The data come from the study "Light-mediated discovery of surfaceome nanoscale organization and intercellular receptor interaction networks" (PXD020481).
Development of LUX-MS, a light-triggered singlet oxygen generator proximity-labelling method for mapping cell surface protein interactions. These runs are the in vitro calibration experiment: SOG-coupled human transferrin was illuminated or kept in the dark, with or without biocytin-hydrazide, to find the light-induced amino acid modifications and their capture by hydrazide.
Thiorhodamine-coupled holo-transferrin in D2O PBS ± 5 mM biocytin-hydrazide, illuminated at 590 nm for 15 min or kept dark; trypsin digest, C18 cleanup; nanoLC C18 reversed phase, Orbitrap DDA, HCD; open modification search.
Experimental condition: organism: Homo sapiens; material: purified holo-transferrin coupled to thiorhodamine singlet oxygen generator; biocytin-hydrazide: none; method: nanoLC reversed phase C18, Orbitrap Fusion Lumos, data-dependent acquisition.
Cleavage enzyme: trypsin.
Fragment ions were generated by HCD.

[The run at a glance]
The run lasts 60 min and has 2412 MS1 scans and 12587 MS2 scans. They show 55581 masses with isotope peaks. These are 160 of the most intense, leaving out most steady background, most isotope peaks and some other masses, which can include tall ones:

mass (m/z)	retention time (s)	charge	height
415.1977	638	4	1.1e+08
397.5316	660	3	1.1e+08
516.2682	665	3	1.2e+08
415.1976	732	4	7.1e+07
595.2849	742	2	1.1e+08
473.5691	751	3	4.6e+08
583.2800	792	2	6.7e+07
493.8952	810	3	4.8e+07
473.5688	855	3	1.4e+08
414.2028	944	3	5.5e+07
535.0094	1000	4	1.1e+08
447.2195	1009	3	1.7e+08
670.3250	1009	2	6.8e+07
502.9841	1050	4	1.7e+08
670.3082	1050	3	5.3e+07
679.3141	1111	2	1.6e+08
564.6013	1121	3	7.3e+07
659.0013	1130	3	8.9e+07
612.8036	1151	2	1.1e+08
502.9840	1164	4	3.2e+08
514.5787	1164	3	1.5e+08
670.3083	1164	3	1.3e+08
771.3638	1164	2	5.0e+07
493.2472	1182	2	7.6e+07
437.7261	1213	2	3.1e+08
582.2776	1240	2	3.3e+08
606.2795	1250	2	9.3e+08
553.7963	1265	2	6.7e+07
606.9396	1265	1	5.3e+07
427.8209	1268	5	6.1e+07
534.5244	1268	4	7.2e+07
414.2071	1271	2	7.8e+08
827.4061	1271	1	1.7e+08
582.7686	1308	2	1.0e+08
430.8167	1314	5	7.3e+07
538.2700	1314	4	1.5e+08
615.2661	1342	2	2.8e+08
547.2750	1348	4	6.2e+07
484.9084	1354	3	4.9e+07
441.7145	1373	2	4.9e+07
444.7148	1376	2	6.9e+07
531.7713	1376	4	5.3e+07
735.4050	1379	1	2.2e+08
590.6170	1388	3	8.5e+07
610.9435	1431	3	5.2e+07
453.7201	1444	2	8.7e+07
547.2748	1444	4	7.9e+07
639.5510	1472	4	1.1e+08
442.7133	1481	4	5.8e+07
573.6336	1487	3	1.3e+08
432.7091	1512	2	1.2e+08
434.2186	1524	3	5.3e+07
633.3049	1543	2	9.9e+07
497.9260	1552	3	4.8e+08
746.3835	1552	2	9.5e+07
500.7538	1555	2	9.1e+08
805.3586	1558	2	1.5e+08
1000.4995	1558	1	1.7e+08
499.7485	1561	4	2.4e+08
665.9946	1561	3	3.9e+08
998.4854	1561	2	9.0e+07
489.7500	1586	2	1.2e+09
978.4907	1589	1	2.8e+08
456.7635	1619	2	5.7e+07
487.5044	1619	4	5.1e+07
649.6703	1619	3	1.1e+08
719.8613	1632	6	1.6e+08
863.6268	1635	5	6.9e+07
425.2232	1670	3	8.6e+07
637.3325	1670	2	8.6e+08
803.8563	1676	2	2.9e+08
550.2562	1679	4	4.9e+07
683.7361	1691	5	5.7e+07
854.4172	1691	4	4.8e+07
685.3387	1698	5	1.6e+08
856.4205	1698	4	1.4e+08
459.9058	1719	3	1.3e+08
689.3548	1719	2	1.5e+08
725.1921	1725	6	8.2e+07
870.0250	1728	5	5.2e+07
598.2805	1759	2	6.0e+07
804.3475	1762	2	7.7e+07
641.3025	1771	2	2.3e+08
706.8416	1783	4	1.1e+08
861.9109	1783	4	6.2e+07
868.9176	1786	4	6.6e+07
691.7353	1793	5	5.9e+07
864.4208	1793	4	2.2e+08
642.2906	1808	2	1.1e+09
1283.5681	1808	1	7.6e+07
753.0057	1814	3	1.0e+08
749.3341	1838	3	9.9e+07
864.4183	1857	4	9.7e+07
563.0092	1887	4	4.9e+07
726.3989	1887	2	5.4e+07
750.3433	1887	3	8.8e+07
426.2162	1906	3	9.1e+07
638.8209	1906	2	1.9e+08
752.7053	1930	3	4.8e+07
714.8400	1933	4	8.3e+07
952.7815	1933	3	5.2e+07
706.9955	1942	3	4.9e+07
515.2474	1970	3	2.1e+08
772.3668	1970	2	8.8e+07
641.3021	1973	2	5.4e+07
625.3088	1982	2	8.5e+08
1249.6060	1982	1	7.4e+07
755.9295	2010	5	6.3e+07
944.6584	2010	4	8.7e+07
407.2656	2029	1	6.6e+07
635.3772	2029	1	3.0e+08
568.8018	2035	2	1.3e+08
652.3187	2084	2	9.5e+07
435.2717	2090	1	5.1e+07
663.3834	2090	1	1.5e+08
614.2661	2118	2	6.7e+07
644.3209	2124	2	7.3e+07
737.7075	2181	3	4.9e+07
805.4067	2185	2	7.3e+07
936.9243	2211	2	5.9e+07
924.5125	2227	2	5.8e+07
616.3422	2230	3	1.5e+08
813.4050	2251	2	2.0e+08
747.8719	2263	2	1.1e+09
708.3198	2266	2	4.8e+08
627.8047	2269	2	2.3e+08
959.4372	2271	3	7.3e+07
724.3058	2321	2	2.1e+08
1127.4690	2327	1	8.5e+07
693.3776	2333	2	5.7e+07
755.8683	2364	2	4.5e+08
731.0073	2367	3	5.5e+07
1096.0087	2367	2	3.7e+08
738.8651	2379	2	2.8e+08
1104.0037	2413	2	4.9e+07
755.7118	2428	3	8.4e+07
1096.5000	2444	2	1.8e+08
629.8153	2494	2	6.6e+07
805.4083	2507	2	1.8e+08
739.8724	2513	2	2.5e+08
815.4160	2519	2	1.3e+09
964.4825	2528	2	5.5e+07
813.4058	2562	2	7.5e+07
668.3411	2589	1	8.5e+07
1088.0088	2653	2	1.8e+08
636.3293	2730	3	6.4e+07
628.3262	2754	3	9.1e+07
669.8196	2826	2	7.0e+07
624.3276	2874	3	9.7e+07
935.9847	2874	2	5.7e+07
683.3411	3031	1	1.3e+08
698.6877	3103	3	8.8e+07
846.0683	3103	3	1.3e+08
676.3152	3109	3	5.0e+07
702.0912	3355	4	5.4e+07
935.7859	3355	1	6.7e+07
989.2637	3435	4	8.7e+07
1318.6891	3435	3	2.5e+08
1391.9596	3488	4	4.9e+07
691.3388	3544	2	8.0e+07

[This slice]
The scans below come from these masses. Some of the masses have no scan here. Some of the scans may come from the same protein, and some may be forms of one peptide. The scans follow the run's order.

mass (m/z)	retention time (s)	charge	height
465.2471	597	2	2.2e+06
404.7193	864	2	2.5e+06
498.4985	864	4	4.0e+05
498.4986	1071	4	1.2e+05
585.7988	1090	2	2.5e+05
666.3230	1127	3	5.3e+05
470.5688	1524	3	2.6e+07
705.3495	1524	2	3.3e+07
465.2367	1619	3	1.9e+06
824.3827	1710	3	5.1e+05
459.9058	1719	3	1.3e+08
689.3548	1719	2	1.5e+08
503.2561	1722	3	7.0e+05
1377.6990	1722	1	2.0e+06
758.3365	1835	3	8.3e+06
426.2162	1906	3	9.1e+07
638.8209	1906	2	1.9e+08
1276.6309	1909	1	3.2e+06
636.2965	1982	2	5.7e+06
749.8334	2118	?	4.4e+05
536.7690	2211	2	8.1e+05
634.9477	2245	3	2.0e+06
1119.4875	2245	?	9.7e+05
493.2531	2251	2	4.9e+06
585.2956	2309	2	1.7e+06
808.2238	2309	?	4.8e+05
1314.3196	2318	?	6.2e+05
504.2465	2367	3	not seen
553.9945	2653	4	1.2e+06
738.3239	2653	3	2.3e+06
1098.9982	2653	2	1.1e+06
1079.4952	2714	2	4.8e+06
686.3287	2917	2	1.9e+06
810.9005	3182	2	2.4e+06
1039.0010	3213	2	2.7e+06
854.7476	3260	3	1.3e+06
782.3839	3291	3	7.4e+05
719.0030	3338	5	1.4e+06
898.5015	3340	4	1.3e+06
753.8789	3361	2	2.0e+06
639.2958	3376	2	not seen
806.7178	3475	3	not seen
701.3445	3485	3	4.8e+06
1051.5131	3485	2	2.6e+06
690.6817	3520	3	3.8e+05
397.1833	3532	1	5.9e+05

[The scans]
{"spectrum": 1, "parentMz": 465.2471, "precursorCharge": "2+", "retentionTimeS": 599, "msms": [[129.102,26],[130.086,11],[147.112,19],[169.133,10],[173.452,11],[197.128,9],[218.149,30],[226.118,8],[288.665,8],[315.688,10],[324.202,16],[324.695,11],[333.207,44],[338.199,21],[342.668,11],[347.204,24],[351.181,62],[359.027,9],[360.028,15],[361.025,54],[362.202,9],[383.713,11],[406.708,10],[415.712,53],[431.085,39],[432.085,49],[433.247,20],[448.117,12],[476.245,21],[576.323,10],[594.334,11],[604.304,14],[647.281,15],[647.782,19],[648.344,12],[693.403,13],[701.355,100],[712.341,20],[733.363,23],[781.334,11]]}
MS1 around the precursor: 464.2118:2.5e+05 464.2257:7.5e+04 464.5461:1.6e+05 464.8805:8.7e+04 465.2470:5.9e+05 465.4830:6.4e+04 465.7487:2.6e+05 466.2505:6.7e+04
Fragment matches:
147.112	y(1)
218.149	y(2)
733.363	y(6)
415.712	y(7)(2+)
197.128	b(2)
712.341	b(6)
129.102	y(1)-18
130.086	y(1)-17
383.713	y(7)-64(2+)
406.708	y(7)-18(2+)
648.344	b(6)-64
169.133	a(2)
433.247	prec-64(2+)
Best candidate: VPPRM[Oxidation]DAK
Confidence in the match: 60%
Alternative assignments: VPP[Oxidation]RMDAK, probability 5%; something else, probability 35%
Protein: Serotransferrin (TF, P02787), if the peptide is right

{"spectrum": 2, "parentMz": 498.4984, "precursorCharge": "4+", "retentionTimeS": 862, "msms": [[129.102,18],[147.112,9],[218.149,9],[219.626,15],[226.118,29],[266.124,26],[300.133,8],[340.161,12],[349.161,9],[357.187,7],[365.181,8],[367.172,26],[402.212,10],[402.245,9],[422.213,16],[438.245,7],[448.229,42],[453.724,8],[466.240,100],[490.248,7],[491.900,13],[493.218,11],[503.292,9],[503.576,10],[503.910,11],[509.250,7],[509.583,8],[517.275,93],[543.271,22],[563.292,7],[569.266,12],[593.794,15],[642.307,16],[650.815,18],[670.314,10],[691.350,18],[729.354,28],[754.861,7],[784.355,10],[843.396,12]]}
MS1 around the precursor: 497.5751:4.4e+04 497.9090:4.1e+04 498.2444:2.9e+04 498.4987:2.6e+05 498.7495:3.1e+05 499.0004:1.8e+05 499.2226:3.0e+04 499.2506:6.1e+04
Fragment matches:
147.112	y(1)
218.149	y(2)
517.275	y(4)
729.354	y(6)
365.181	y(6)(2+)
843.396	y(7)
543.271	y(10)(2+)
593.794	y(11)(2+)
650.815	y(12)(2+)
509.250	y(14)(3+)
266.124	b(2)
367.172	b(3)
466.240	b(4)
563.292	b(5)
691.350	b(6)
453.724	b(8)(2+)
129.102	y(1)-18
402.212	y(3)-18
642.307	y(12)-17(2+)
754.861	y(14)-17(2+)
349.161	b(3)-18
448.229	b(4)-18
438.245	a(4)
226.118	int. PQ
300.133	int. PW[Oxidation]
340.161	int. PQN
357.187	int. GGKN
509.583	y(14)(3+)+i
Best candidate: HQTVPQNTGGKNPDPW[Oxidation]AK
Confidence in the match: 55%
Alternative assignments: HQTVPQNTGGKNPDP[Oxidation]WAK, probability 20%; something else, probability 25%
Protein: Serotransferrin (TF, P02787), if the peptide is right

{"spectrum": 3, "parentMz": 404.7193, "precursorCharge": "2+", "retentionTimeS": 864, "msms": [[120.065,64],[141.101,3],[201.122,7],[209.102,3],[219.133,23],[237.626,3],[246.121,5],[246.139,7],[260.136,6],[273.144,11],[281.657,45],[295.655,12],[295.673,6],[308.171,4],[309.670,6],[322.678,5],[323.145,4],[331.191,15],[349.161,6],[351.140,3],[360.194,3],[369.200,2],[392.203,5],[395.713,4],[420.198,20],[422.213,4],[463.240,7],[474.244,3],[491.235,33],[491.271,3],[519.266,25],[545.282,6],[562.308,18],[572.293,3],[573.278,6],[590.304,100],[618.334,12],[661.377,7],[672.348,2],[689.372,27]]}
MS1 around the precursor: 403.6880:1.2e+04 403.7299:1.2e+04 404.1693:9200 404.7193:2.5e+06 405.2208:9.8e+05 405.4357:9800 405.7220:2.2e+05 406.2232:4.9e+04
Fragment matches:
120.065	y(1)
219.133	y(2)
369.200	y(7)(2+)
420.198	b(4)
491.235	b(5)
246.121	b(5)(2+)
590.304	b(6)
295.655	b(6)(2+)
689.372	b(7)
201.122	y(2)-18
360.194	y(7)-18(2+)
572.293	b(6)-18
573.278	b(6)-17
672.348	b(7)-17
141.101	a(2)
392.203	a(4)
463.240	a(5)
562.308	a(6)
661.377	a(7)
395.713	prec-18(2+)
209.102	int. HA
308.171	int. HAV
323.145	int. NHA
349.161	int. PNH
422.213	int. NHAV
519.266	int. PNHAV
618.334	int. PNHAVV
Best candidate: APNHAVVT
Confidence in the match: 98%
Protein: Serotransferrin (TF, P02787)

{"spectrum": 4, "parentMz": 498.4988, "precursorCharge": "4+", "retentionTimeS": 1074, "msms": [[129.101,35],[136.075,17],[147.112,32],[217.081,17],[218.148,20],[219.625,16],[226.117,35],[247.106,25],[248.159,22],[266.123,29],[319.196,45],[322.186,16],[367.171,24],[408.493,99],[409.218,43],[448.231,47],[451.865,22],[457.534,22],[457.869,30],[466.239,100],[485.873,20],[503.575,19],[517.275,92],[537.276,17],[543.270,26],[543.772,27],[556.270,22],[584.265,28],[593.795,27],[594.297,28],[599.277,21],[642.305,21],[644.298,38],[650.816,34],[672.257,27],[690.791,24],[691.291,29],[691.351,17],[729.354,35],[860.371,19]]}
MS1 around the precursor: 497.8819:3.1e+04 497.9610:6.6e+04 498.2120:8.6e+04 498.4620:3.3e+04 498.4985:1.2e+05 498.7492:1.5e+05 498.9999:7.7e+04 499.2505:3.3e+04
Fragment matches:
147.112	y(1)
218.148	y(2)
517.275	y(4)
729.354	y(6)
543.270	y(10)(2+)
593.795	y(11)(2+)
650.816	y(12)(2+)
266.123	b(2)
367.171	b(3)
466.239	b(4)
691.351	b(6)
129.101	y(1)-18
642.305	y(12)-17(2+)
448.231	b(4)-18
543.772	y(10)(2+)+i
594.297	y(11)(2+)+i
Best candidate: HQTVPQNTGGKNPDPW[Oxidation]AK
Confidence in the match: 50%
Alternative assignments: HQTVPQNTGGKNPDP[Oxidation]WAK, probability 25%; something else, probability 25%
Protein: Serotransferrin (TF, P02787), if the peptide is right

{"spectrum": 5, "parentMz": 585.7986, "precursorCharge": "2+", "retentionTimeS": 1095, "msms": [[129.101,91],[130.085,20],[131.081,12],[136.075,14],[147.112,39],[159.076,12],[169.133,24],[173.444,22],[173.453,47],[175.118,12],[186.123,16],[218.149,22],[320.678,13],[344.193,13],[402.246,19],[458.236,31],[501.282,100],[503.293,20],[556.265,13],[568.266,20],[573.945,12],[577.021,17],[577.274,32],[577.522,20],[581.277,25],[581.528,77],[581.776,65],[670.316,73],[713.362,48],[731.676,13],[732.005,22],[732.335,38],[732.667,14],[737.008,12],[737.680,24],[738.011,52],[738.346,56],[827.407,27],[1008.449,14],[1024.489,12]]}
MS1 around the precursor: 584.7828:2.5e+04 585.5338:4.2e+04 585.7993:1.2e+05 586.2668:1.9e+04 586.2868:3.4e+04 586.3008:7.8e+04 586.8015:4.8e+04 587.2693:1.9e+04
Fragment matches:
147.112	y(1)
218.149	y(2)
501.282	y(4)
713.362	y(6)
827.407	y(7)
159.076	b(2)
344.193	b(4)
458.236	b(5)
670.316	b(7)
1024.489	b(10)
129.101	y(1)-18
130.085	y(1)-17
131.081	a(2)
Best candidate: TGGKNPDPWAK
Confidence in the match: 99%
Protein: Serotransferrin (TF, P02787)

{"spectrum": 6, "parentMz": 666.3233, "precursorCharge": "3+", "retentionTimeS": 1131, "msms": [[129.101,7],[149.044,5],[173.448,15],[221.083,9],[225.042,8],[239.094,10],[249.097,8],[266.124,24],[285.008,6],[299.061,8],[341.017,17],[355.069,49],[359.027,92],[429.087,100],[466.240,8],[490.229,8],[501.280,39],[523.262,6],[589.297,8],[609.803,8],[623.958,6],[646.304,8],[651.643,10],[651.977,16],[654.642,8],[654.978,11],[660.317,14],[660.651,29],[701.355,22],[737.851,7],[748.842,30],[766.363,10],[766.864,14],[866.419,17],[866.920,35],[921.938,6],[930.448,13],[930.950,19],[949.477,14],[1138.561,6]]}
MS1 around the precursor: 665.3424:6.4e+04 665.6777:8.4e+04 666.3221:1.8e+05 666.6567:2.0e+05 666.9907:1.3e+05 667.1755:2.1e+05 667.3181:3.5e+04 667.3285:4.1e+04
Fragment matches:
501.280	y(4)
766.363	y(14)(2+)
866.419	y(16)(2+)
930.448	y(17)(2+)
266.124	b(2)
466.240	b(4)
748.842	b(14)(2+)
129.101	y(1)-18
921.938	y(17)-17(2+)
249.097	b(2)-17
660.317	prec-18(3+)
660.651	prec-17(3+)
766.864	y(14)(2+)+i
866.920	y(16)(2+)+i
930.950	y(17)(2+)+i
Best candidate: HQTVPQNTGGKNPDPWAK and a sodium ion in place of a proton (+21.982 Da), position not fixed by the fragments
Confidence in the match: 40%
Alternative assignments: something else, probability 60%
Protein: Serotransferrin (TF, P02787), if the peptide is right

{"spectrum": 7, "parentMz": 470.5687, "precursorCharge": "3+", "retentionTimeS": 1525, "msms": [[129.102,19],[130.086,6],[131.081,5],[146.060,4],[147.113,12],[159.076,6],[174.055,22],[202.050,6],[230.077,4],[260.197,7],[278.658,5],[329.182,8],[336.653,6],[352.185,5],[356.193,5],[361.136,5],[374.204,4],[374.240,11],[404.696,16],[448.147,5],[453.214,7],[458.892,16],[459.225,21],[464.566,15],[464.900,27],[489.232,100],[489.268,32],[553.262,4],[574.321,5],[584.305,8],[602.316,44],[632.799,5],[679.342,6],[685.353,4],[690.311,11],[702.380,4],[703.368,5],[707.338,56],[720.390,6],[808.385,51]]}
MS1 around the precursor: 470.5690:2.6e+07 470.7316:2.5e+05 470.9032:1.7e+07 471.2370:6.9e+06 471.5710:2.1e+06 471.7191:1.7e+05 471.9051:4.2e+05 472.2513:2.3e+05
Fragment matches:
147.113	y(1)
260.197	y(2)
374.240	y(3)
489.268	y(4)
707.338	y(5)
808.385	y(6)
404.696	y(6)(2+)
374.204	b(4)
489.232	b(5)
602.316	b(6)
703.368	b(7)
352.185	b(7)(2+)
129.102	y(1)-18
130.086	y(1)-17
690.311	y(5)-17
553.262	y(9)-18(2+)
356.193	b(4)-18
584.305	b(6)-18
685.353	b(7)-18
574.321	a(6)
464.566	prec-18(3+)
131.081	int. SA-28
159.076	int. SA
230.077	int. DN
361.136	int. SASD
448.147	int. W[Dioxidation]DN
Best candidate: KSASDLTW[Dioxidation]DNLK
Confidence in the match: 90%
Protein: Serotransferrin (TF, P02787)

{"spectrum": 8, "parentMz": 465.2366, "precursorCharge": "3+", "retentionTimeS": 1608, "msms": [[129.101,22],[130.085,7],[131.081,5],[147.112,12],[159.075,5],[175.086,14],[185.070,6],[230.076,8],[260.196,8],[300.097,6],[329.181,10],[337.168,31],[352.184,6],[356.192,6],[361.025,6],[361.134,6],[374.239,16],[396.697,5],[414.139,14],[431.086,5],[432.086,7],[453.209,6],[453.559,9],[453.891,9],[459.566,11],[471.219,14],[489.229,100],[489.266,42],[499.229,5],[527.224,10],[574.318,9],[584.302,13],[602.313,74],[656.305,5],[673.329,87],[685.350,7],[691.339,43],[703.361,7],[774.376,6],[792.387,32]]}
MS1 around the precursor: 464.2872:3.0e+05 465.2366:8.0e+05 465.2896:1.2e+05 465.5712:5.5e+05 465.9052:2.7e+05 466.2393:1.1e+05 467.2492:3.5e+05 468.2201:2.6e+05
Relative to scan 7, this peptide measures about 16.00 Da lighter. Shared peaks include scan 7's b(5), b(6), b(7), b(7)(2+), y(1), y(2), y(3) and y(4). Shifted by that mass, divided by the ion's charge: that scan's y(5) to 691.339, y(6) to 792.387, y(6)(2+) to 396.697.
Fragment matches:
147.112	y(1)
260.196	y(2)
374.239	y(3)
489.266	y(4)
691.339	y(5)
792.387	y(6)
396.697	y(6)(2+)
489.229	b(5)
602.313	b(6)
703.361	b(7)
352.184	b(7)(2+)
129.101	y(1)-18
130.085	y(1)-17
673.329	y(5)-18
337.168	y(5)-18(2+)
774.376	y(6)-18
356.192	b(4)-18
471.219	b(5)-18
584.302	b(6)-18
685.350	b(7)-18
574.318	a(6)
131.081	int. SA-28
159.075	int. SA
230.076	int. DN
361.134	int. SASD
Best candidate: KSASDLTW[Oxidation]DNLK
Confidence in the match: 90%
Protein: Serotransferrin (TF, P02787)

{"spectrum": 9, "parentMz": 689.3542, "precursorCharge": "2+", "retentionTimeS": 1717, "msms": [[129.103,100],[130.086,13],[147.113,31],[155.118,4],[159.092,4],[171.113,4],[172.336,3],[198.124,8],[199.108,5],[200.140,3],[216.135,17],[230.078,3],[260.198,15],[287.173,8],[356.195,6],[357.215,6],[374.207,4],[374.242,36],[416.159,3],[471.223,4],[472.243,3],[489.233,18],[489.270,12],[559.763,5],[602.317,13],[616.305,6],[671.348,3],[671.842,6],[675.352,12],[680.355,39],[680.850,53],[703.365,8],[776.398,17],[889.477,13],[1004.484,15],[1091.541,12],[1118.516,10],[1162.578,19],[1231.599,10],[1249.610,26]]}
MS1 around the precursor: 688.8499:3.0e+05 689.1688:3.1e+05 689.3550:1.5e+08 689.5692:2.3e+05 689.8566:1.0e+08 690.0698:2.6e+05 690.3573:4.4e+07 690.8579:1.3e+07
Against scan 8, the neutral mass is about 15.99 Da lighter. Shared peaks include scan 8's b(5), b(6), b(7), y(1), y(2), y(3) and y(4). Moved by the same mass: scan 8's y(5) to 675.352, y(6) to 776.398.
Fragment matches:
147.113	y(1)
260.198	y(2)
374.242	y(3)
489.270	y(4)
675.352	y(5)
776.398	y(6)
889.477	y(7)
1091.541	y(9)
1162.578	y(10)
1249.610	y(11)
216.135	b(2)
287.173	b(3)
374.207	b(4)
489.233	b(5)
602.317	b(6)
703.365	b(7)
1118.516	b(10)
559.763	b(10)(2+)
1231.599	b(11)
616.305	b(11)(2+)
129.103	y(1)-18
130.086	y(1)-17
357.215	y(3)-17
472.243	y(4)-17
198.124	b(2)-18
199.108	b(2)-17
356.195	b(4)-18
471.223	b(5)-18
680.355	prec-18(2+)
680.850	prec-17(2+)
230.078	int. DN
416.159	int. WDN
159.092	imm(W)
Best candidate: KSASDLTWDNLK
Confidence in the match: 99%
Protein: Serotransferrin (TF, P02787)

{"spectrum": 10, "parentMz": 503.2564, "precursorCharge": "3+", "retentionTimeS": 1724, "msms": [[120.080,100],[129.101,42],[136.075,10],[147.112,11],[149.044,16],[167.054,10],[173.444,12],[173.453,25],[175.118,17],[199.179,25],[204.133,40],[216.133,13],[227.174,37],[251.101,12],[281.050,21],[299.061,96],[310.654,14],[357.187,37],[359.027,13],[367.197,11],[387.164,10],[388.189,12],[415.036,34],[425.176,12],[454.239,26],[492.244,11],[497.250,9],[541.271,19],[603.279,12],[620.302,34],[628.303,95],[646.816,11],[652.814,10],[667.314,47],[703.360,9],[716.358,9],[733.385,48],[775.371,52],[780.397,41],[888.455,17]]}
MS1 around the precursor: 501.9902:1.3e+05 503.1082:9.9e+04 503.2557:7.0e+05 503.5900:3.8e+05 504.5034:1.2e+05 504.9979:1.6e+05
Fragment matches:
147.112	y(1)
204.133	y(2)
357.187	y(3)
454.239	y(4)
541.271	y(5)
628.303	y(6)
775.371	y(7)
388.189	y(7)(2+)
888.455	y(8)
646.816	y(11)(2+)
216.133	b(2)
492.244	b(4)
620.302	b(5)
310.654	b(5)(2+)
733.385	b(6)
367.197	b(6)(2+)
652.814	b(11)(2+)
129.101	y(1)-18
603.279	b(5)-17
716.358	b(6)-17
497.250	prec-18(3+)
425.176	int. SSPH[Oxidation]
120.080	imm(F)
Best candidate: SKEFQLFSSPH[Oxidation]GK
Confidence in the match: 75%
Alternative assignments: SKEFQLFSSP[Oxidation]HGK, probability 15%
Protein: Serotransferrin (TF, P02787)

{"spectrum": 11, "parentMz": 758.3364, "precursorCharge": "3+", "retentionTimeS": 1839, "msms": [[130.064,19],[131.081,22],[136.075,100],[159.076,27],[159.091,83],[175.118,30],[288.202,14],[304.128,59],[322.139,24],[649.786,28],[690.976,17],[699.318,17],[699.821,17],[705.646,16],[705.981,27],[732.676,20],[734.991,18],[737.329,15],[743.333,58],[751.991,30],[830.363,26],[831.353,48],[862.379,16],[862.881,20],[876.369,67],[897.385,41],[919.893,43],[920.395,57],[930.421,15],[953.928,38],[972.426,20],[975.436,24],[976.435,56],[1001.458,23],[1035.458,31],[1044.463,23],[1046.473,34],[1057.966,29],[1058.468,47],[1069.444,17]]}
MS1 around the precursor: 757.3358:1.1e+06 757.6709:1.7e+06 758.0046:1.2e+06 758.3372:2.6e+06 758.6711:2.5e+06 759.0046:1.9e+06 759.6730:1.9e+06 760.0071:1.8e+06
Fragment matches: none made
Best candidate: no peptide assigned

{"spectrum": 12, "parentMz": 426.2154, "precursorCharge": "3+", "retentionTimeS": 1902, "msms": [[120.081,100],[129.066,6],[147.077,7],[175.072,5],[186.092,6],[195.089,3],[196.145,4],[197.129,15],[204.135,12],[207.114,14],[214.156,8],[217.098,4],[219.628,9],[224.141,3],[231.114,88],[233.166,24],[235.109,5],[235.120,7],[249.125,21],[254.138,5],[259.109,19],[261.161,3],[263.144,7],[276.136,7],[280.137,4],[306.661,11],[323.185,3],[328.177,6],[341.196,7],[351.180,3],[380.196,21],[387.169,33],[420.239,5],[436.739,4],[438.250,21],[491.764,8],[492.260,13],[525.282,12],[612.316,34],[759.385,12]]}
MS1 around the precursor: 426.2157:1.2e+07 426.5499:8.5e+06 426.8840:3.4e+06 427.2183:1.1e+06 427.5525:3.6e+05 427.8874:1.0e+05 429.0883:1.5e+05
Fragment matches:
204.135	y(2)
341.196	y(3)
438.250	y(4)
219.628	y(4)(2+)
525.282	y(5)
263.144	y(5)(2+)
612.316	y(6)
306.661	y(6)(2+)
759.385	y(7)
380.196	y(7)(2+)
436.739	y(8)(2+)
323.185	y(3)-18
420.239	y(4)-18
254.138	y(5)-18(2+)
491.764	y(9)-18(2+)
492.260	y(9)-17(2+)
259.109	b(2)-18
387.169	b(3)-18
249.125	a(2)
147.077	int. SS-28
175.072	int. SS
195.089	int. HG
207.114	int. FS-28
217.098	int. FS-18
233.166	int. LF-28
235.109	int. FS
235.120	int. PH
261.161	int. LF
276.136	int. FQ
120.081	imm(F)
Best candidate: EFQLFSSPHGK
Confidence in the match: 99%
Protein: Serotransferrin (TF, P02787)

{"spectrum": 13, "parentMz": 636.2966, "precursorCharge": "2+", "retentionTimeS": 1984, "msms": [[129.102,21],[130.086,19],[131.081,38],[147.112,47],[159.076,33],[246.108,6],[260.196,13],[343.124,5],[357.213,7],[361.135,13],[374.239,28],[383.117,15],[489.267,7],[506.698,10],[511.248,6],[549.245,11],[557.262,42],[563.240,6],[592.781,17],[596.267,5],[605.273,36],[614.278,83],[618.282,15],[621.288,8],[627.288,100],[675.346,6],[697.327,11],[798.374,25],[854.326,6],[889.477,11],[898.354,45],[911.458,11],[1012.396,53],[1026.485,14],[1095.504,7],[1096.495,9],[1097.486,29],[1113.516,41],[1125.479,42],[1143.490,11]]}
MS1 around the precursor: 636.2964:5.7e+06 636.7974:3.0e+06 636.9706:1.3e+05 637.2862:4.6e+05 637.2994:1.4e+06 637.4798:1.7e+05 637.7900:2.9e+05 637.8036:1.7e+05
Compared with scan 9, this peptide measures about 106.12 Da lighter. Recurring here: scan 9's y(1), y(2), y(3), y(4), y(5) and y(7). Moved by the same mass: that scan's b(5) to 383.117 (b(4) here), b(10) to 1012.396 (b(9) here), b(11) to 1125.479 (b(10) here).
Fragment matches:
147.112	y(1)
260.196	y(2)
374.239	y(3)
489.267	y(4)
675.346	y(5)
889.477	y(7)
1026.485	y(8)
1113.516	y(9)
557.262	y(9)(2+)
592.781	y(10)(2+)
159.076	b(2)
246.108	b(3)
383.117	b(4)
898.354	b(8)
1012.396	b(9)
1125.479	b(10)
129.102	y(1)-18
130.086	y(1)-17
357.213	y(3)-17
1095.504	y(9)-18
1096.495	y(9)-17
131.081	a(2)
1097.486	a(10)
627.288	prec-18(2+)
Best candidate: SASDLTWDNLK plus a sodium ion in place of a proton (+21.982 Da), site not determined
Confidence in the match: 90%
Protein: Serotransferrin (TF, P02787)

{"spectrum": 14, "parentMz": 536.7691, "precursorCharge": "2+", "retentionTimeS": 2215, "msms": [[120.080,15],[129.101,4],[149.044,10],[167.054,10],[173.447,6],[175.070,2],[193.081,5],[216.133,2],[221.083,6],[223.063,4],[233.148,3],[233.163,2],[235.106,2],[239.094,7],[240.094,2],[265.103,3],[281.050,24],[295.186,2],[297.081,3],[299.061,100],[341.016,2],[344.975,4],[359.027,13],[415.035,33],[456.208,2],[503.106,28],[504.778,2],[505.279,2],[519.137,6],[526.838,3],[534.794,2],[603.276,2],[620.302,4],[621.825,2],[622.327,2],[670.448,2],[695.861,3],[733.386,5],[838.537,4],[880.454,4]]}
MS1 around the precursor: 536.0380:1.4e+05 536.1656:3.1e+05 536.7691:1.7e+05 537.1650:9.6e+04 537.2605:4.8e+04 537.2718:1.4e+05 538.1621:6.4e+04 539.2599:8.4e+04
Fragment matches:
193.081	y(2)
216.133	b(2)
620.302	b(5)
733.386	b(6)
880.454	b(7)
175.070	y(2)-18
603.276	b(5)-17
120.080	imm(F)
Best candidate: SKEFQLFSS
Confidence in the match: 75%
Alternative assignments: something else, probability 25%
Protein: Serotransferrin (TF, P02787), if the peptide is right

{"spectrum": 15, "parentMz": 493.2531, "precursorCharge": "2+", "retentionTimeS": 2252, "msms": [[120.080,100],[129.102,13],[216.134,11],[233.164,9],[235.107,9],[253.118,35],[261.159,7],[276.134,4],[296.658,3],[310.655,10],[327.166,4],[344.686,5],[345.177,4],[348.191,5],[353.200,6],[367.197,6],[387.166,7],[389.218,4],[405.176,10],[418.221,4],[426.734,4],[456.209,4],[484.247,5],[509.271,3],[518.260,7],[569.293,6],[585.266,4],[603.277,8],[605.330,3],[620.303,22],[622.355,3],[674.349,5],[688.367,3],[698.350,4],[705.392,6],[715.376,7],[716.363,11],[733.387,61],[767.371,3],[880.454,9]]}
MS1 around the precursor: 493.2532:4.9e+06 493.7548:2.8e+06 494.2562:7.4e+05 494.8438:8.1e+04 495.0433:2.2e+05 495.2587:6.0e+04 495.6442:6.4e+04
Fragment matches:
253.118	y(2)
216.134	b(2)
345.177	b(3)
620.303	b(5)
310.655	b(5)(2+)
733.387	b(6)
367.197	b(6)(2+)
880.454	b(7)
235.107	y(2)-18
348.191	y(3)-18
327.166	b(3)-18
603.277	b(5)-17
715.376	b(6)-18
716.363	b(6)-17
705.392	a(6)
484.247	prec-18(2+)
233.164	int. LF-28
261.159	int. LF
276.134	int. FQ
387.166	int. EFQ-18
389.218	int. FQL
405.176	int. EFQ
518.260	int. EFQL
120.080	imm(F)
Best candidate: SKEFQLFS
Confidence in the match: 95%
Protein: Serotransferrin (TF, P02787) (or a close relative)

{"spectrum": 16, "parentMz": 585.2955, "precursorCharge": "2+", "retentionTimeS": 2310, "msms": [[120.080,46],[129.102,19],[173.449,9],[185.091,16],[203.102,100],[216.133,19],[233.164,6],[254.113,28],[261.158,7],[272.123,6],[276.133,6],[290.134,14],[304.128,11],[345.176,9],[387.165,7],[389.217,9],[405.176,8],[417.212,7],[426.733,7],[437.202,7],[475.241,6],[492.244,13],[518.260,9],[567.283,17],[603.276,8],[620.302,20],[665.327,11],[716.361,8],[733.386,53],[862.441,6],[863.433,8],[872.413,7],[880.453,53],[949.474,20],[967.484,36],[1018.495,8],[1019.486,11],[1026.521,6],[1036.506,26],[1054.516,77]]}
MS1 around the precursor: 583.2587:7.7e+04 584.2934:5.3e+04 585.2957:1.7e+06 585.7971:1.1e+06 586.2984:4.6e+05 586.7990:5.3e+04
Compared with scan 15, this peptide measures about 184.08 Da heavier. Recurring here: that scan's b(2), b(3), b(5), b(6) and b(7). Shifted by that mass: that scan's y(2) to 437.202 (y(4) here).
Fragment matches:
203.102	y(2)
290.134	y(3)
437.202	y(4)
216.133	b(2)
345.176	b(3)
492.244	b(4)
620.302	b(5)
733.386	b(6)
880.453	b(7)
967.484	b(8)
1054.516	b(9)
185.091	y(2)-18
272.123	y(3)-18
603.276	b(5)-17
716.361	b(6)-17
862.441	b(7)-18
863.433	b(7)-17
949.474	b(8)-18
475.241	b(8)-18(2+)
1036.506	b(9)-18
1026.521	a(9)
233.164	int. LF-28
261.158	int. LF
276.133	int. FQ
387.165	int. EFQ-18
389.217	int. FQL
405.176	int. EFQ
518.260	int. EFQL
120.080	imm(F)
Best candidate: SKEFQLFSSP
Confidence in the match: 99%
Protein: Serotransferrin (TF, P02787)

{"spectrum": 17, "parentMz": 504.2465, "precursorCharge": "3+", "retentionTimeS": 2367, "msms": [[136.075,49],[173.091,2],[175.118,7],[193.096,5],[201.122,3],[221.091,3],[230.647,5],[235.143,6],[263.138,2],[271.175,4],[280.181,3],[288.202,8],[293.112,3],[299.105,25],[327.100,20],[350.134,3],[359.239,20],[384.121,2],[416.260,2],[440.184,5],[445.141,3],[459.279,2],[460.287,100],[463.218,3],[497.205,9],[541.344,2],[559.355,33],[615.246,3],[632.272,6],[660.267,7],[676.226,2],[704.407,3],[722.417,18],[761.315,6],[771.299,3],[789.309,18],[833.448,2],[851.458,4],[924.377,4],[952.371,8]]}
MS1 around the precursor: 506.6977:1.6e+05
Fragment matches:
175.118	y(1)
288.202	y(2)
359.239	y(3)
460.287	y(4)
230.647	y(4)(2+)
559.355	y(5)
280.181	y(5)(2+)
722.417	y(6)
851.458	y(7)
327.100	b(2)
440.184	b(3)
497.205	b(4)
660.267	b(5)
789.309	b(6)
952.371	b(7)
271.175	y(2)-17
541.344	y(5)-18
704.407	y(6)-18
833.448	y(7)-18
771.299	b(6)-18
299.105	a(2)
632.272	a(5)
761.315	a(6)
924.377	a(7)
173.091	int. TA
193.096	int. GY-28
201.122	int. VT
221.091	int. GY
235.143	int. YV-28
263.138	int. YV
293.112	int. YE
350.134	int. GYE
463.218	int. LGYE
136.075	imm(Y)
Best candidate: M[Dioxidation]YLGYEYVTAIR
Confidence in the match: 90%
Protein: Serotransferrin (TF, P02787)

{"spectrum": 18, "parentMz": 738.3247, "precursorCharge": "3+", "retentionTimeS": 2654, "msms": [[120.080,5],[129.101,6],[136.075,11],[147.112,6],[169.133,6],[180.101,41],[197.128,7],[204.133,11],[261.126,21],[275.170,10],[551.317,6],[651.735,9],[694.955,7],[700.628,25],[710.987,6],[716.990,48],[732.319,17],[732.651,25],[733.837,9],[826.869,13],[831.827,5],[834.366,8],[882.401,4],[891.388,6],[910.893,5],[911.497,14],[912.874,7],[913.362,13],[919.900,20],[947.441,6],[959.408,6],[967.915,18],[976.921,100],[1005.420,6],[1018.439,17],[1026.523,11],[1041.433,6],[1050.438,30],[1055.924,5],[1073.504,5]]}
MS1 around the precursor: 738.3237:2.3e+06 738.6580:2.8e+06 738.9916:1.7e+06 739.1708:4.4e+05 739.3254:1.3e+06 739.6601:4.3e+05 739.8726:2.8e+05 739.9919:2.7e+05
Fragment matches:
147.112	y(1)
204.133	y(2)
275.170	y(3)
551.317	y(5)
911.497	y(9)
1026.523	y(10)
826.869	y(16)(2+)
891.388	y(17)(2+)
919.900	y(18)(2+)
976.921	y(19)(2+)
1050.438	y(20)(2+)
700.628	y(20)(3+)
261.126	b(2)
129.101	y(1)-18
910.893	y(18)-18(2+)
967.915	y(19)-18(2+)
1018.439	y(20)-64(2+)
1041.433	y(20)-18(2+)
197.128	b(2)-64
716.990	prec-64(3+)
732.319	prec-18(3+)
732.651	prec-17(3+)
120.080	imm(F)
136.075	imm(Y)
Best candidate: IM[Oxidation]NGEADAMSLDGGFVYIAGK plus a calcium ion in place of two protons (+37.947 Da), site not determined
Confidence in the match: 90%
Protein: Serotransferrin (TF, P02787)

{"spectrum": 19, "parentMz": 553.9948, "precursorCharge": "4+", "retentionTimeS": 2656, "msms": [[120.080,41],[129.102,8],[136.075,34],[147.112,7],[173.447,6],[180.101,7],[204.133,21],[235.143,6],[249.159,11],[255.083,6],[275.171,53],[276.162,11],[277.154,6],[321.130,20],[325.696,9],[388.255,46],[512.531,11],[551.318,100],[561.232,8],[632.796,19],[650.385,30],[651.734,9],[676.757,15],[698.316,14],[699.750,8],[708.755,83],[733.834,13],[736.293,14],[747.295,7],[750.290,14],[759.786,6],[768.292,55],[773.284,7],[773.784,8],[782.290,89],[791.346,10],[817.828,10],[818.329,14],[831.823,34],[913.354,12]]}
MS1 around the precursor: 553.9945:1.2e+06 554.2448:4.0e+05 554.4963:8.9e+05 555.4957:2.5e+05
The same neutral mass as scan 18, in a different charge state and at about the same time. A modification may sit on another residue here, which would move the fragments between the two sites. Recurring here: that scan's y(1), y(2), y(3) and y(5).
Fragment matches:
147.112	y(1)
204.133	y(2)
275.171	y(3)
388.255	y(4)
551.318	y(5)
276.162	y(5)(2+)
650.385	y(6)
325.696	y(6)(2+)
632.796	y(12)(2+)
698.316	y(13)(2+)
733.834	y(14)(2+)
791.346	y(15)(2+)
561.232	b(5)
747.295	b(7)
818.329	b(8)
129.102	y(1)-18
249.159	int. YI-28
277.154	int. YI
120.080	imm(F)
136.075	imm(Y)
Best candidate: IM[Oxidation]NGEADAMSLDGGFVYIAGK with a calcium ion in place of two protons (+37.947 Da); the site is not settled
Confidence in the match: 90%
Protein: Serotransferrin (TF, P02787)

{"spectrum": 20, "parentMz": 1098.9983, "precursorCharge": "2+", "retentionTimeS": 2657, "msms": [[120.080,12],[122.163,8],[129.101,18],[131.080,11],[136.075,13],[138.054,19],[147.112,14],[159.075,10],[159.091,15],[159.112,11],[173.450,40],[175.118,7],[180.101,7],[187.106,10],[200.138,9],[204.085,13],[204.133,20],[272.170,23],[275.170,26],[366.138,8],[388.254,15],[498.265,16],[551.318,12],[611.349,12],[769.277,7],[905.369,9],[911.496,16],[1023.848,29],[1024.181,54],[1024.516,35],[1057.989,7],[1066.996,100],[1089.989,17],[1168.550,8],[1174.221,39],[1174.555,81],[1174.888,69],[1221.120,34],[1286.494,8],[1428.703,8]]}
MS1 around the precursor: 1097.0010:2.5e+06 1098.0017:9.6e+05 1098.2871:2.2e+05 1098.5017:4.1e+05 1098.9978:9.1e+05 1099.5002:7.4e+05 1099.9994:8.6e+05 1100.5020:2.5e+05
Fragment matches: none made
Best candidate: unknown

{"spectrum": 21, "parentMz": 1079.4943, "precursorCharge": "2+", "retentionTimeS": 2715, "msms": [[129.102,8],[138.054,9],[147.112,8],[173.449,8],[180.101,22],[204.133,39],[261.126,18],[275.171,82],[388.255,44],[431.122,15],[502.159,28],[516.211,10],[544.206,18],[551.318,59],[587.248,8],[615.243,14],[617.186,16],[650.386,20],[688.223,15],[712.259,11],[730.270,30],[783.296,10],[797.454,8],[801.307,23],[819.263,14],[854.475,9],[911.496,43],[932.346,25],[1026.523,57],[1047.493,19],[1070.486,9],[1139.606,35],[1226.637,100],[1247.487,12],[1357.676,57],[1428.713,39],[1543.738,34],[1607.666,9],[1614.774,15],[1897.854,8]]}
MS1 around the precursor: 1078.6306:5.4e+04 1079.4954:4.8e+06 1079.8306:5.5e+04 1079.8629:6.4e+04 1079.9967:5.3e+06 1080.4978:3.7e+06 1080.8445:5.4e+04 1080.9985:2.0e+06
Compared with scan 19, the neutral mass is about 54.98 Da lighter. Recurring here: that scan's y(1), y(2), y(3), y(4), y(5) and y(6).
Fragment matches:
147.112	y(1)
204.133	y(2)
275.171	y(3)
388.255	y(4)
551.318	y(5)
650.386	y(6)
797.454	y(7)
854.475	y(8)
911.496	y(9)
1026.523	y(10)
1139.606	y(11)
1226.637	y(12)
1357.676	y(13)
1428.713	y(14)
1543.738	y(15)
1614.774	y(16)
1897.854	y(19)
261.126	b(2)
544.206	b(5)
615.243	b(6)
730.270	b(7)
801.307	b(8)
932.346	b(9)
1247.487	b(12)
1607.666	b(16)
129.102	y(1)-18
712.259	b(7)-18
783.296	b(8)-18
516.211	a(5)
587.248	a(6)
1047.493	prec-64(2+)
1070.486	prec-18(2+)
431.122	int. M[Oxidation]N[Ammonia-loss]GE
Best candidate: IM[Oxidation]N[Ammonia-loss]GEADAMSLDGGFVYIAGK
Confidence in the match: 70%
Alternative assignments: something else, probability 30%
Protein: Serotransferrin (TF, P02787), if the peptide is right

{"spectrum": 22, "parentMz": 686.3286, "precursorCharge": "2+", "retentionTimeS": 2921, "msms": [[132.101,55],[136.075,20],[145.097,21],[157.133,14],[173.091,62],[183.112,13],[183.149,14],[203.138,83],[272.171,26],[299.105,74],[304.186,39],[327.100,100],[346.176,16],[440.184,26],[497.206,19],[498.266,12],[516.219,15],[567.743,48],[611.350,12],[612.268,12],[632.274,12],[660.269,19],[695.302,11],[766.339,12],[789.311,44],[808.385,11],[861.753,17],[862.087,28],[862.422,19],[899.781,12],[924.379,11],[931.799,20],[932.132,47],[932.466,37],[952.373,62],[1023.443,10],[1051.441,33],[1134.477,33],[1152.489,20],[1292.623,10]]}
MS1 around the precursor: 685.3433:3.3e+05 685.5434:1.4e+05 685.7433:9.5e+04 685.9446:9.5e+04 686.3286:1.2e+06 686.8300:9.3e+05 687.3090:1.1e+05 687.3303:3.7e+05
Fragment matches:
695.302	b(5)-18
766.339	b(6)-18
136.075	imm(Y)
Best candidate: YYEKEALLMDP
Confidence in the match: 60%
Alternative assignments: something else, probability 40%
Protein: Small G protein signaling modulator 1 (SGSM1, Q2NKQ1), if the peptide is right

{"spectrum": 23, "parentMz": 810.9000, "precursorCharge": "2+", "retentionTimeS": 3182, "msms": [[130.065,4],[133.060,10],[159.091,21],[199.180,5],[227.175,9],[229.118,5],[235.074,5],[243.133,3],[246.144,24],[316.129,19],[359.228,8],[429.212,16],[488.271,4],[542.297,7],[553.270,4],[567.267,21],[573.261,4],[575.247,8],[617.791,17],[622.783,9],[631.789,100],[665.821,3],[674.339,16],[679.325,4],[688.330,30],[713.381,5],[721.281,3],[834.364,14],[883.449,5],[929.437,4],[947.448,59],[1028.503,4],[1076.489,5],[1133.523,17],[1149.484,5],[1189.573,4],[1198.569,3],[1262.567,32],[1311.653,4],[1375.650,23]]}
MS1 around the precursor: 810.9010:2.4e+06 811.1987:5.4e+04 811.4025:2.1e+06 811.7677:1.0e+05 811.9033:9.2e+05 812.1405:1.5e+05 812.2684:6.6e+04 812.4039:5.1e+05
Fragment matches:
133.060	y(1)
246.144	y(2)
359.228	y(3)
488.271	y(4)
235.074	b(2)
721.281	b(7)
834.364	b(8)
947.448	b(9)
1133.523	b(10)
567.267	b(10)(2+)
1262.567	b(11)
631.789	b(11)(2+)
1375.650	b(12)
688.330	b(12)(2+)
229.118	y(2)-17
883.449	b(9)-64
929.437	b(9)-18
1198.569	b(11)-64
622.783	b(11)-18(2+)
1311.653	b(12)-64
679.325	b(12)-18(2+)
199.180	int. LI-28
227.175	int. LI
243.133	int. EL
316.129	int. WE
429.212	int. IWE
542.297	int. LIWE
159.091	imm(W)
Best candidate: SM[Oxidation]GGKEDLIWELLN
Confidence in the match: 99%
Protein: Serotransferrin (TF, P02787)

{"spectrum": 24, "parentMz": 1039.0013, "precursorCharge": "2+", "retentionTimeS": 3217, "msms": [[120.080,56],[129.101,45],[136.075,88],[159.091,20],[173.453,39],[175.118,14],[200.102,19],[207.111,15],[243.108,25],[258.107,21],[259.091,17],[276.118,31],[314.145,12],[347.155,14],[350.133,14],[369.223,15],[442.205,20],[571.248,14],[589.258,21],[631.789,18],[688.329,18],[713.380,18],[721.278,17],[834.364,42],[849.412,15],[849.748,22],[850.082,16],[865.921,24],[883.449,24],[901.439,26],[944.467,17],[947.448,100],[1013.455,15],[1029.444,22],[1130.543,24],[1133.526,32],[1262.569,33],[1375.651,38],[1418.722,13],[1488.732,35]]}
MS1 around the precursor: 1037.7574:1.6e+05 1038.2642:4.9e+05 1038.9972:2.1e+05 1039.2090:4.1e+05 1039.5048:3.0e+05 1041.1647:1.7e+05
Relative to scan 23, this peptide measures about 456.20 Da heavier. The peaks in common include scan 23's b(7), b(8), b(9), b(10), b(11), b(11)(2+), b(12) and b(12)(2+). Moved by the same mass: that scan's y(1) to 589.258 (y(5) here), y(4) to 944.467 (y(8) here).
Fragment matches:
276.118	y(2)
347.155	y(3)
589.258	y(5)
944.467	y(8)
1130.543	y(9)
721.278	b(7)
834.364	b(8)
947.448	b(9)
1133.526	b(10)
1262.569	b(11)
631.789	b(11)(2+)
1375.651	b(12)
688.329	b(12)(2+)
1488.732	b(13)
865.921	b(15)(2+)
901.439	b(16)(2+)
258.107	y(2)-18
259.091	y(2)-17
571.248	y(5)-18
883.449	b(9)-64
200.102	int. QA
243.108	int. NQ
314.145	int. NQA
442.205	int. NQAQ
159.091	imm(W)
Best candidate: SM[Oxidation]GGKEDLIWELLNQAQE
Confidence in the match: 99%
Protein: Serotransferrin (TF, P02787)

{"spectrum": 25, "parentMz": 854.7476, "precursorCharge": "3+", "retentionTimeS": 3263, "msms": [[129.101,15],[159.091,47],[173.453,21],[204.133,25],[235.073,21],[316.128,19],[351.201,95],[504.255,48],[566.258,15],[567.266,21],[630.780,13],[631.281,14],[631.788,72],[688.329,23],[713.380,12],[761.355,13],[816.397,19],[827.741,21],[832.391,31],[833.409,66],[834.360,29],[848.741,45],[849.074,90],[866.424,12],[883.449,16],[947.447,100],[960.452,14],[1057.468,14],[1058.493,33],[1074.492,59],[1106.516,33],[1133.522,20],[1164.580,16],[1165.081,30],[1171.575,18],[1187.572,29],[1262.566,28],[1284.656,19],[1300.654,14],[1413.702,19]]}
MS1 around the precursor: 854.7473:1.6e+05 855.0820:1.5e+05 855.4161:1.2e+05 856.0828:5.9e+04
Against scan 24, the neutral mass is about 485.23 Da heavier. Recurring here: that scan's b(8), b(9), b(10), b(11), b(11)(2+) and b(12)(2+). Moved by the same mass: scan 24's y(2) to 761.355 (y(6) here), y(3) to 832.391 (y(7) here), y(5) to 1074.492 (y(9) here).
Fragment matches:
204.133	y(2)
351.201	y(3)
504.255	y(4)
761.355	y(6)
832.391	y(7)
960.452	y(8)
1074.492	y(9)
1187.572	y(10)
1300.654	y(11)
1164.580	y(20)(2+)
235.073	b(2)
834.360	b(8)
947.447	b(9)
1133.522	b(10)
567.266	b(10)(2+)
1262.566	b(11)
631.788	b(11)(2+)
688.329	b(12)(2+)
1106.516	b(19)(2+)
129.101	y(1)-18
1057.468	y(9)-17
883.449	b(9)-64
833.409	prec-64(3+)
848.741	prec-18(3+)
849.074	prec-17(3+)
316.128	int. WE
159.091	imm(W)
1165.081	y(20)(2+)+i
Best candidate: SM[Oxidation]GGKEDLIWELLNQAQEH[Oxidation]FGK
Confidence in the match: 90%
Protein: Serotransferrin (TF, P02787)

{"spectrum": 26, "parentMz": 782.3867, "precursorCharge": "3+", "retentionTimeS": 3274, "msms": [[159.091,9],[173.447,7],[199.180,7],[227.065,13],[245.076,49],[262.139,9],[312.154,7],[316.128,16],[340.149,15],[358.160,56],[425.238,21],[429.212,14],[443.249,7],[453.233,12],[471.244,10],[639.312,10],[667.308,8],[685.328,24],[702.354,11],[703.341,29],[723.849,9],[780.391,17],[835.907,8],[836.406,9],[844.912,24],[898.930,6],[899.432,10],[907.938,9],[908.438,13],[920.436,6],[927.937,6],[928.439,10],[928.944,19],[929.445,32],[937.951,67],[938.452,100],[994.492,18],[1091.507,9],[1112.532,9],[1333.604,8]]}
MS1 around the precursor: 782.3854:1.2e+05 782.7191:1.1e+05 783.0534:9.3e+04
Fragment matches: none made
Best candidate: unknown

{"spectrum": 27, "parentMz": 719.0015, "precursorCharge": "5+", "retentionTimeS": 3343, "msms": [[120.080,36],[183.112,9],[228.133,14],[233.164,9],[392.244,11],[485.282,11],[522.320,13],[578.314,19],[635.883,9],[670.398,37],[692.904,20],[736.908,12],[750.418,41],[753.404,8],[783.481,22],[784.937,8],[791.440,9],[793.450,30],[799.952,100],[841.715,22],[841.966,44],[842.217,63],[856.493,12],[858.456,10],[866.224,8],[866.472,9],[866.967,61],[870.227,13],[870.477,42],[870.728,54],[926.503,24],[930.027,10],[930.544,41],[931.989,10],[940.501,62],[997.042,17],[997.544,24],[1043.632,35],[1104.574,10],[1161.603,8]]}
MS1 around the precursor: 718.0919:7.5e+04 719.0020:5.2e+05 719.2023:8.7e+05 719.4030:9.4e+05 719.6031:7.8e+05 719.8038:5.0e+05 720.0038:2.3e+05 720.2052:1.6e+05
Fragment matches:
485.282	y(4)
670.398	y(6)
783.481	y(7)
392.244	y(7)(2+)
930.544	y(8)
1043.632	y(9)
522.320	y(9)(2+)
635.883	y(11)(2+)
692.904	y(12)(2+)
750.418	y(13)(2+)
799.952	y(14)(2+)
856.493	y(15)(2+)
930.027	y(16)(2+)
228.133	b(2)
736.908	b(12)(2+)
793.450	b(13)(2+)
866.967	b(14)(2+)
578.314	b(14)(3+)
940.501	b(15)(2+)
997.042	b(16)(2+)
791.440	y(14)-17(2+)
784.937	b(13)-17(2+)
858.456	b(14)-17(2+)
931.989	b(15)-17(2+)
120.080	imm(F)
997.544	b(16)(2+)+i
Best candidate: LNSQRLVFNRPFLM[Oxidation]FIVDNNILFLGKVNRP
Confidence in the match: 90%
Protein: Plasma serine protease inhibitor (SERPINA5, P05154)

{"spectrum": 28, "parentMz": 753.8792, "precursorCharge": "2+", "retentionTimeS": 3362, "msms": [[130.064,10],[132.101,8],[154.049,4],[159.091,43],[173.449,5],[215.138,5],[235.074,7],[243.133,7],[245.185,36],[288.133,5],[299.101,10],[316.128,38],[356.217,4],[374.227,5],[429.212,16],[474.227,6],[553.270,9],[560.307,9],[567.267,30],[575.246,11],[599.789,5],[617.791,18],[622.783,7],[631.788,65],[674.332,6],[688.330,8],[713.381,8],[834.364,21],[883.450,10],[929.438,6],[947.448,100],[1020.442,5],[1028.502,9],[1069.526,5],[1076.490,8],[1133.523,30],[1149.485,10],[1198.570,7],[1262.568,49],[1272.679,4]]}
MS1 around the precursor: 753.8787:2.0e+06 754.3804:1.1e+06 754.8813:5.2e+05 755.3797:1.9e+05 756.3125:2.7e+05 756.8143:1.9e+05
Relative to scan 23, this peptide measures about 114.04 Da lighter. Shared peaks include scan 23's b(2), b(8), b(9), b(10), b(10)(2+), b(11), b(11)(2+) and b(12)(2+). Shifted by that mass: scan 23's y(2) to 132.101 (y(1) here), y(3) to 245.185 (y(2) here), y(4) to 374.227 (y(3) here).
Fragment matches:
132.101	y(1)
245.185	y(2)
374.227	y(3)
560.307	y(4)
1272.679	y(11)
235.074	b(2)
834.364	b(8)
947.448	b(9)
474.227	b(9)(2+)
1133.523	b(10)
567.267	b(10)(2+)
1262.568	b(11)
631.788	b(11)(2+)
688.330	b(12)(2+)
356.217	y(3)-18
883.450	b(9)-64
929.438	b(9)-18
1069.526	b(10)-64
1198.570	b(11)-64
622.783	b(11)-18(2+)
215.138	int. EL-28
243.133	int. EL
288.133	int. WE-28
316.128	int. WE
429.212	int. IWE
159.091	imm(W)
Best candidate: SM[Oxidation]GGKEDLIWELL
Confidence in the match: 99%
Protein: Serotransferrin (TF, P02787)

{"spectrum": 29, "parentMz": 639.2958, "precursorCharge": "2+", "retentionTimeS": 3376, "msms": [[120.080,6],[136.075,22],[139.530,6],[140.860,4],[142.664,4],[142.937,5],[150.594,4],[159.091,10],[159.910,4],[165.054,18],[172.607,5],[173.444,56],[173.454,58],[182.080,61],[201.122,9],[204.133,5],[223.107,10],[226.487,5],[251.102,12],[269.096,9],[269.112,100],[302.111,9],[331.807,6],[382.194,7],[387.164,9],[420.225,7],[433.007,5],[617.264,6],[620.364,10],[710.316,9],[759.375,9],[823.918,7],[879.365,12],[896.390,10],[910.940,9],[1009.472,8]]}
Fragment matches:
182.080	y(1)
269.112	y(2)
382.194	y(3)
710.316	b(6)
896.390	b(7)
1009.472	b(8)
251.102	y(2)-18
879.365	b(7)-17
201.122	int. IS
302.111	int. DW
120.080	imm(F)
136.075	imm(Y)
159.091	imm(W)
Best candidate: VANYFDWISY
Confidence in the match: 80%
Alternative assignments: something else, probability 20%
Protein: Complement factor I (CFI, P05156), if the peptide is right

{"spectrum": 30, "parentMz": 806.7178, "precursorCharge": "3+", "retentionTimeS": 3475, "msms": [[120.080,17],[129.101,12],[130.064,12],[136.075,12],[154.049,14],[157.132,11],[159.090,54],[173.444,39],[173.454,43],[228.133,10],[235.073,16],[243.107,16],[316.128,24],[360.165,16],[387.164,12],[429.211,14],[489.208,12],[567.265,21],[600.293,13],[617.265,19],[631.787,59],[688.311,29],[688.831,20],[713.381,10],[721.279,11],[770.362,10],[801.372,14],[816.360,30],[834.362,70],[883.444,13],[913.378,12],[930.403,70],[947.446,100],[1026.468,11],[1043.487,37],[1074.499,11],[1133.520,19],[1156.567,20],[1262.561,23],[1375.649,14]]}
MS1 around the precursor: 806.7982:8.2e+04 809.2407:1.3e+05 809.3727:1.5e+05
Relative to scan 25, the neutral mass is about 144.09 Da lighter. Shared peaks include scan 25's b(2), b(8), b(9), b(10), b(10)(2+), b(11) and b(11)(2+). Shifted by that mass: scan 25's y(4) to 360.165 (y(3) here), y(6) to 617.265 (y(5) here), y(8) to 816.360 (y(7) here), y(9) to 930.403 (y(8) here), y(10) to 1043.487 (y(9) here).
Fragment matches:
360.165	y(3)
489.208	y(4)
617.265	y(5)
816.360	y(7)
930.403	y(8)
1043.487	y(9)
1156.567	y(10)
235.073	b(2)
721.279	b(7)
834.362	b(8)
947.446	b(9)
1133.520	b(10)
567.265	b(10)(2+)
1262.561	b(11)
631.787	b(11)(2+)
1375.649	b(12)
913.378	y(8)-17
1026.468	y(9)-17
770.362	b(8)-64
883.444	b(9)-64
228.133	int. LN
243.107	int. NQ
316.128	int. WE
429.211	int. IWE
120.080	imm(F)
159.090	imm(W)
Best candidate: SM[Oxidation]GGKEDLIWELLNQAQEHFG
Confidence in the match: 99%
Protein: Serotransferrin (TF, P02787)

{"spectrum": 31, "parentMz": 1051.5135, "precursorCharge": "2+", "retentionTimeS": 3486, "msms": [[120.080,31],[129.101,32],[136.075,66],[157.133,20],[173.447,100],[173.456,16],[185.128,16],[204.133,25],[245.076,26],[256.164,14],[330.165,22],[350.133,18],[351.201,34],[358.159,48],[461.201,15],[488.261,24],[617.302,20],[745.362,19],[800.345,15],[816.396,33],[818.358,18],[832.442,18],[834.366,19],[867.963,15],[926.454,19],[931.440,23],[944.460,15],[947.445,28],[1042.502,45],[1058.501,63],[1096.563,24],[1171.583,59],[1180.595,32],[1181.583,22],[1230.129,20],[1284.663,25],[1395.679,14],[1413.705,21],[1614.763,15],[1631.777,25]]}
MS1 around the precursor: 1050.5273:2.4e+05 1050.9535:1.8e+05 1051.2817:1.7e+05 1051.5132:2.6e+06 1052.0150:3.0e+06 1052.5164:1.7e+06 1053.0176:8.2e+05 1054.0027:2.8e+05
Fragment matches:
204.133	y(2)
351.201	y(3)
488.261	y(4)
617.302	y(5)
745.362	y(6)
816.396	y(7)
944.460	y(8)
1058.501	y(9)
1171.583	y(10)
1284.663	y(11)
1413.705	y(12)
1631.777	y(13)
245.076	b(2)
358.159	b(3)
818.358	b(6)
931.440	b(7)
1614.763	b(13)
129.101	y(1)-18
926.454	y(8)-18
800.345	b(6)-18
330.165	a(3)
1042.502	prec-18(2+)
461.201	int. IW[Dioxidation]E
120.080	imm(F)
Best candidate: EDLIW[Dioxidation]ELLNQAQEHFGK
Confidence in the match: 90%
Protein: Serotransferrin (TF, P02787)

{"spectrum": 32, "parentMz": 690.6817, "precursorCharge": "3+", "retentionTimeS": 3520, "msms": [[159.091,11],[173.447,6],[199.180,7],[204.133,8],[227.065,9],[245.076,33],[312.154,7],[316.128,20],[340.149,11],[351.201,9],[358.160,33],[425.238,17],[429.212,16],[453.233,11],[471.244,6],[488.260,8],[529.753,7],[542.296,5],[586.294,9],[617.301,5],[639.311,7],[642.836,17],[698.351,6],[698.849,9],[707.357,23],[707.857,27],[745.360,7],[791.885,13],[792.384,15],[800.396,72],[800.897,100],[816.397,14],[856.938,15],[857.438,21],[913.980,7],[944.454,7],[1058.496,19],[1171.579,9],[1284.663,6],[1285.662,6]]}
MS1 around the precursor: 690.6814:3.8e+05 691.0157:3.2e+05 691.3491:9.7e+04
Relative to scan 31, this peptide measures about 31.99 Da lighter. The peaks in common include that scan's y(4), y(5), y(6), y(7), y(8), y(9), y(10) and y(11).
Fragment matches:
204.133	y(2)
351.201	y(3)
488.260	y(4)
617.301	y(5)
745.360	y(6)
816.397	y(7)
944.454	y(8)
1058.496	y(9)
529.753	y(9)(2+)
1171.579	y(10)
586.294	y(10)(2+)
1284.663	y(11)
642.836	y(11)(2+)
707.357	y(12)(2+)
800.396	y(13)(2+)
856.938	y(14)(2+)
245.076	b(2)
358.160	b(3)
471.244	b(4)
698.351	y(12)-18(2+)
698.849	y(12)-17(2+)
791.885	y(13)-17(2+)
227.065	b(2)-18
340.149	b(3)-18
453.233	b(4)-18
639.311	b(5)-18
316.128	int. WE
429.212	int. IWE
542.296	int. LIWE
159.091	imm(W)
707.857	y(12)(2+)+i
792.384	y(13)-17(2+)+i
800.897	y(13)(2+)+i
857.438	y(14)(2+)+i
1285.662	y(11)+i
Best candidate: EDLIWELLNQAQEHFGK
Confidence in the match: 99%
Protein: Serotransferrin (TF, P02787)

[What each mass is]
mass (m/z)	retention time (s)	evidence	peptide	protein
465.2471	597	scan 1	VPPRM[Oxidation]DAK (uncertain)	TF, if the peptide is right
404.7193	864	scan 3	APNHAVVT	TF
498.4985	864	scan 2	HQTVPQNTGGKNPDPW[Oxidation]AK (uncertain)	TF, if the peptide is right
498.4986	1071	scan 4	HQTVPQNTGGKNPDPW[Oxidation]AK (uncertain)	TF, if the peptide is right
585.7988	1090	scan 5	TGGKNPDPWAK	TF
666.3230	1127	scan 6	HQTVPQNTGGKNPDPWAK with a sodium ion in place of a proton (+21.982 Da) (unlocalised) (only a guess)	TF, if the peptide is right
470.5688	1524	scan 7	KSASDLTW[Dioxidation]DNLK	TF
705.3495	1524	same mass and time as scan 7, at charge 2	KSASDLTW[Dioxidation]DNLK	TF
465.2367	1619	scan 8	KSASDLTW[Oxidation]DNLK	TF
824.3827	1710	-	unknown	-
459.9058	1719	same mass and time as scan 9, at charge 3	KSASDLTWDNLK	TF
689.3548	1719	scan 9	KSASDLTWDNLK	TF
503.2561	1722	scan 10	SKEFQLFSSPH[Oxidation]GK (site uncertain)	TF
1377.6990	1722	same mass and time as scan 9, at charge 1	KSASDLTWDNLK	TF
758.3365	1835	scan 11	unknown	-
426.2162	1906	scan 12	EFQLFSSPHGK	TF
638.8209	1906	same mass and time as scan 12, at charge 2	EFQLFSSPHGK	TF
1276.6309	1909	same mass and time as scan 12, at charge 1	EFQLFSSPHGK	TF
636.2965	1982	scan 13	SASDLTWDNLK + a sodium ion in place of a proton (+21.982 Da) (site open)	TF
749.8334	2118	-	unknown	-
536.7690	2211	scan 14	SKEFQLFSS (uncertain)	TF, if the peptide is right
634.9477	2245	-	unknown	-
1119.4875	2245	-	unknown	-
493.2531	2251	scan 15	SKEFQLFS	TF (or a close relative)
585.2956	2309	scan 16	SKEFQLFSSP	TF
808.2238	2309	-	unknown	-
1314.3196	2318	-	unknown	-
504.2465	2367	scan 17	M[Dioxidation]YLGYEYVTAIR	TF
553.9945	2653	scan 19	IM[Oxidation]NGEADAMSLDGGFVYIAGK and a calcium ion in place of two protons (+37.947 Da), position not fixed by the fragments	TF
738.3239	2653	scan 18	IM[Oxidation]NGEADAMSLDGGFVYIAGK + a calcium ion in place of two protons (+37.947 Da) (site open)	TF
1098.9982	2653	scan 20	unknown	-
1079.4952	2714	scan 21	IM[Oxidation]N[Ammonia-loss]GEADAMSLDGGFVYIAGK (uncertain)	TF, if the peptide is right
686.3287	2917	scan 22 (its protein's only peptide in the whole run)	YYEKEALLMDP (uncertain)	SGSM1, if the peptide is right (rests on one peptide)
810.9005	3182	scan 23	SM[Oxidation]GGKEDLIWELLN	TF
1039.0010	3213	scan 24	SM[Oxidation]GGKEDLIWELLNQAQE	TF
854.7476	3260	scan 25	SM[Oxidation]GGKEDLIWELLNQAQEH[Oxidation]FGK	TF
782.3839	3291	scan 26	unknown	-
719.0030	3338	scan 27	LNSQRLVFNRPFLM[Oxidation]FIVDNNILFLGKVNRP	SERPINA5
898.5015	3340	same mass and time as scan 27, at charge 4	LNSQRLVFNRPFLM[Oxidation]FIVDNNILFLGKVNRP	SERPINA5
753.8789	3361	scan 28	SM[Oxidation]GGKEDLIWELL	TF
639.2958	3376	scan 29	VANYFDWISY (uncertain)	CFI, if the peptide is right
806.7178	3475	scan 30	SM[Oxidation]GGKEDLIWELLNQAQEHFG	TF
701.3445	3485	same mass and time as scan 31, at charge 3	EDLIW[Dioxidation]ELLNQAQEHFGK	TF
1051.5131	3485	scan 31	EDLIW[Dioxidation]ELLNQAQEHFGK	TF
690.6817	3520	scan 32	EDLIWELLNQAQEHFGK	TF
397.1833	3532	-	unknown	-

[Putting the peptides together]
- Scans 3, 5, 7, 8, 9, 10, 12, 13, 15, 16, 17, 18, 19, 23, 24, 25, 28, 30, 31 and 32: 16 peptides of Serotransferrin (TF, P02787). These scans cover residues 274-295, 298-310, 332-343, 400-420, 453-464, 561-571 and 601-608 of its 698 residues. 1 of the peptides could also come from a close relative. Scans 1, 2, 4, 6, 14 and 21 may belong here too.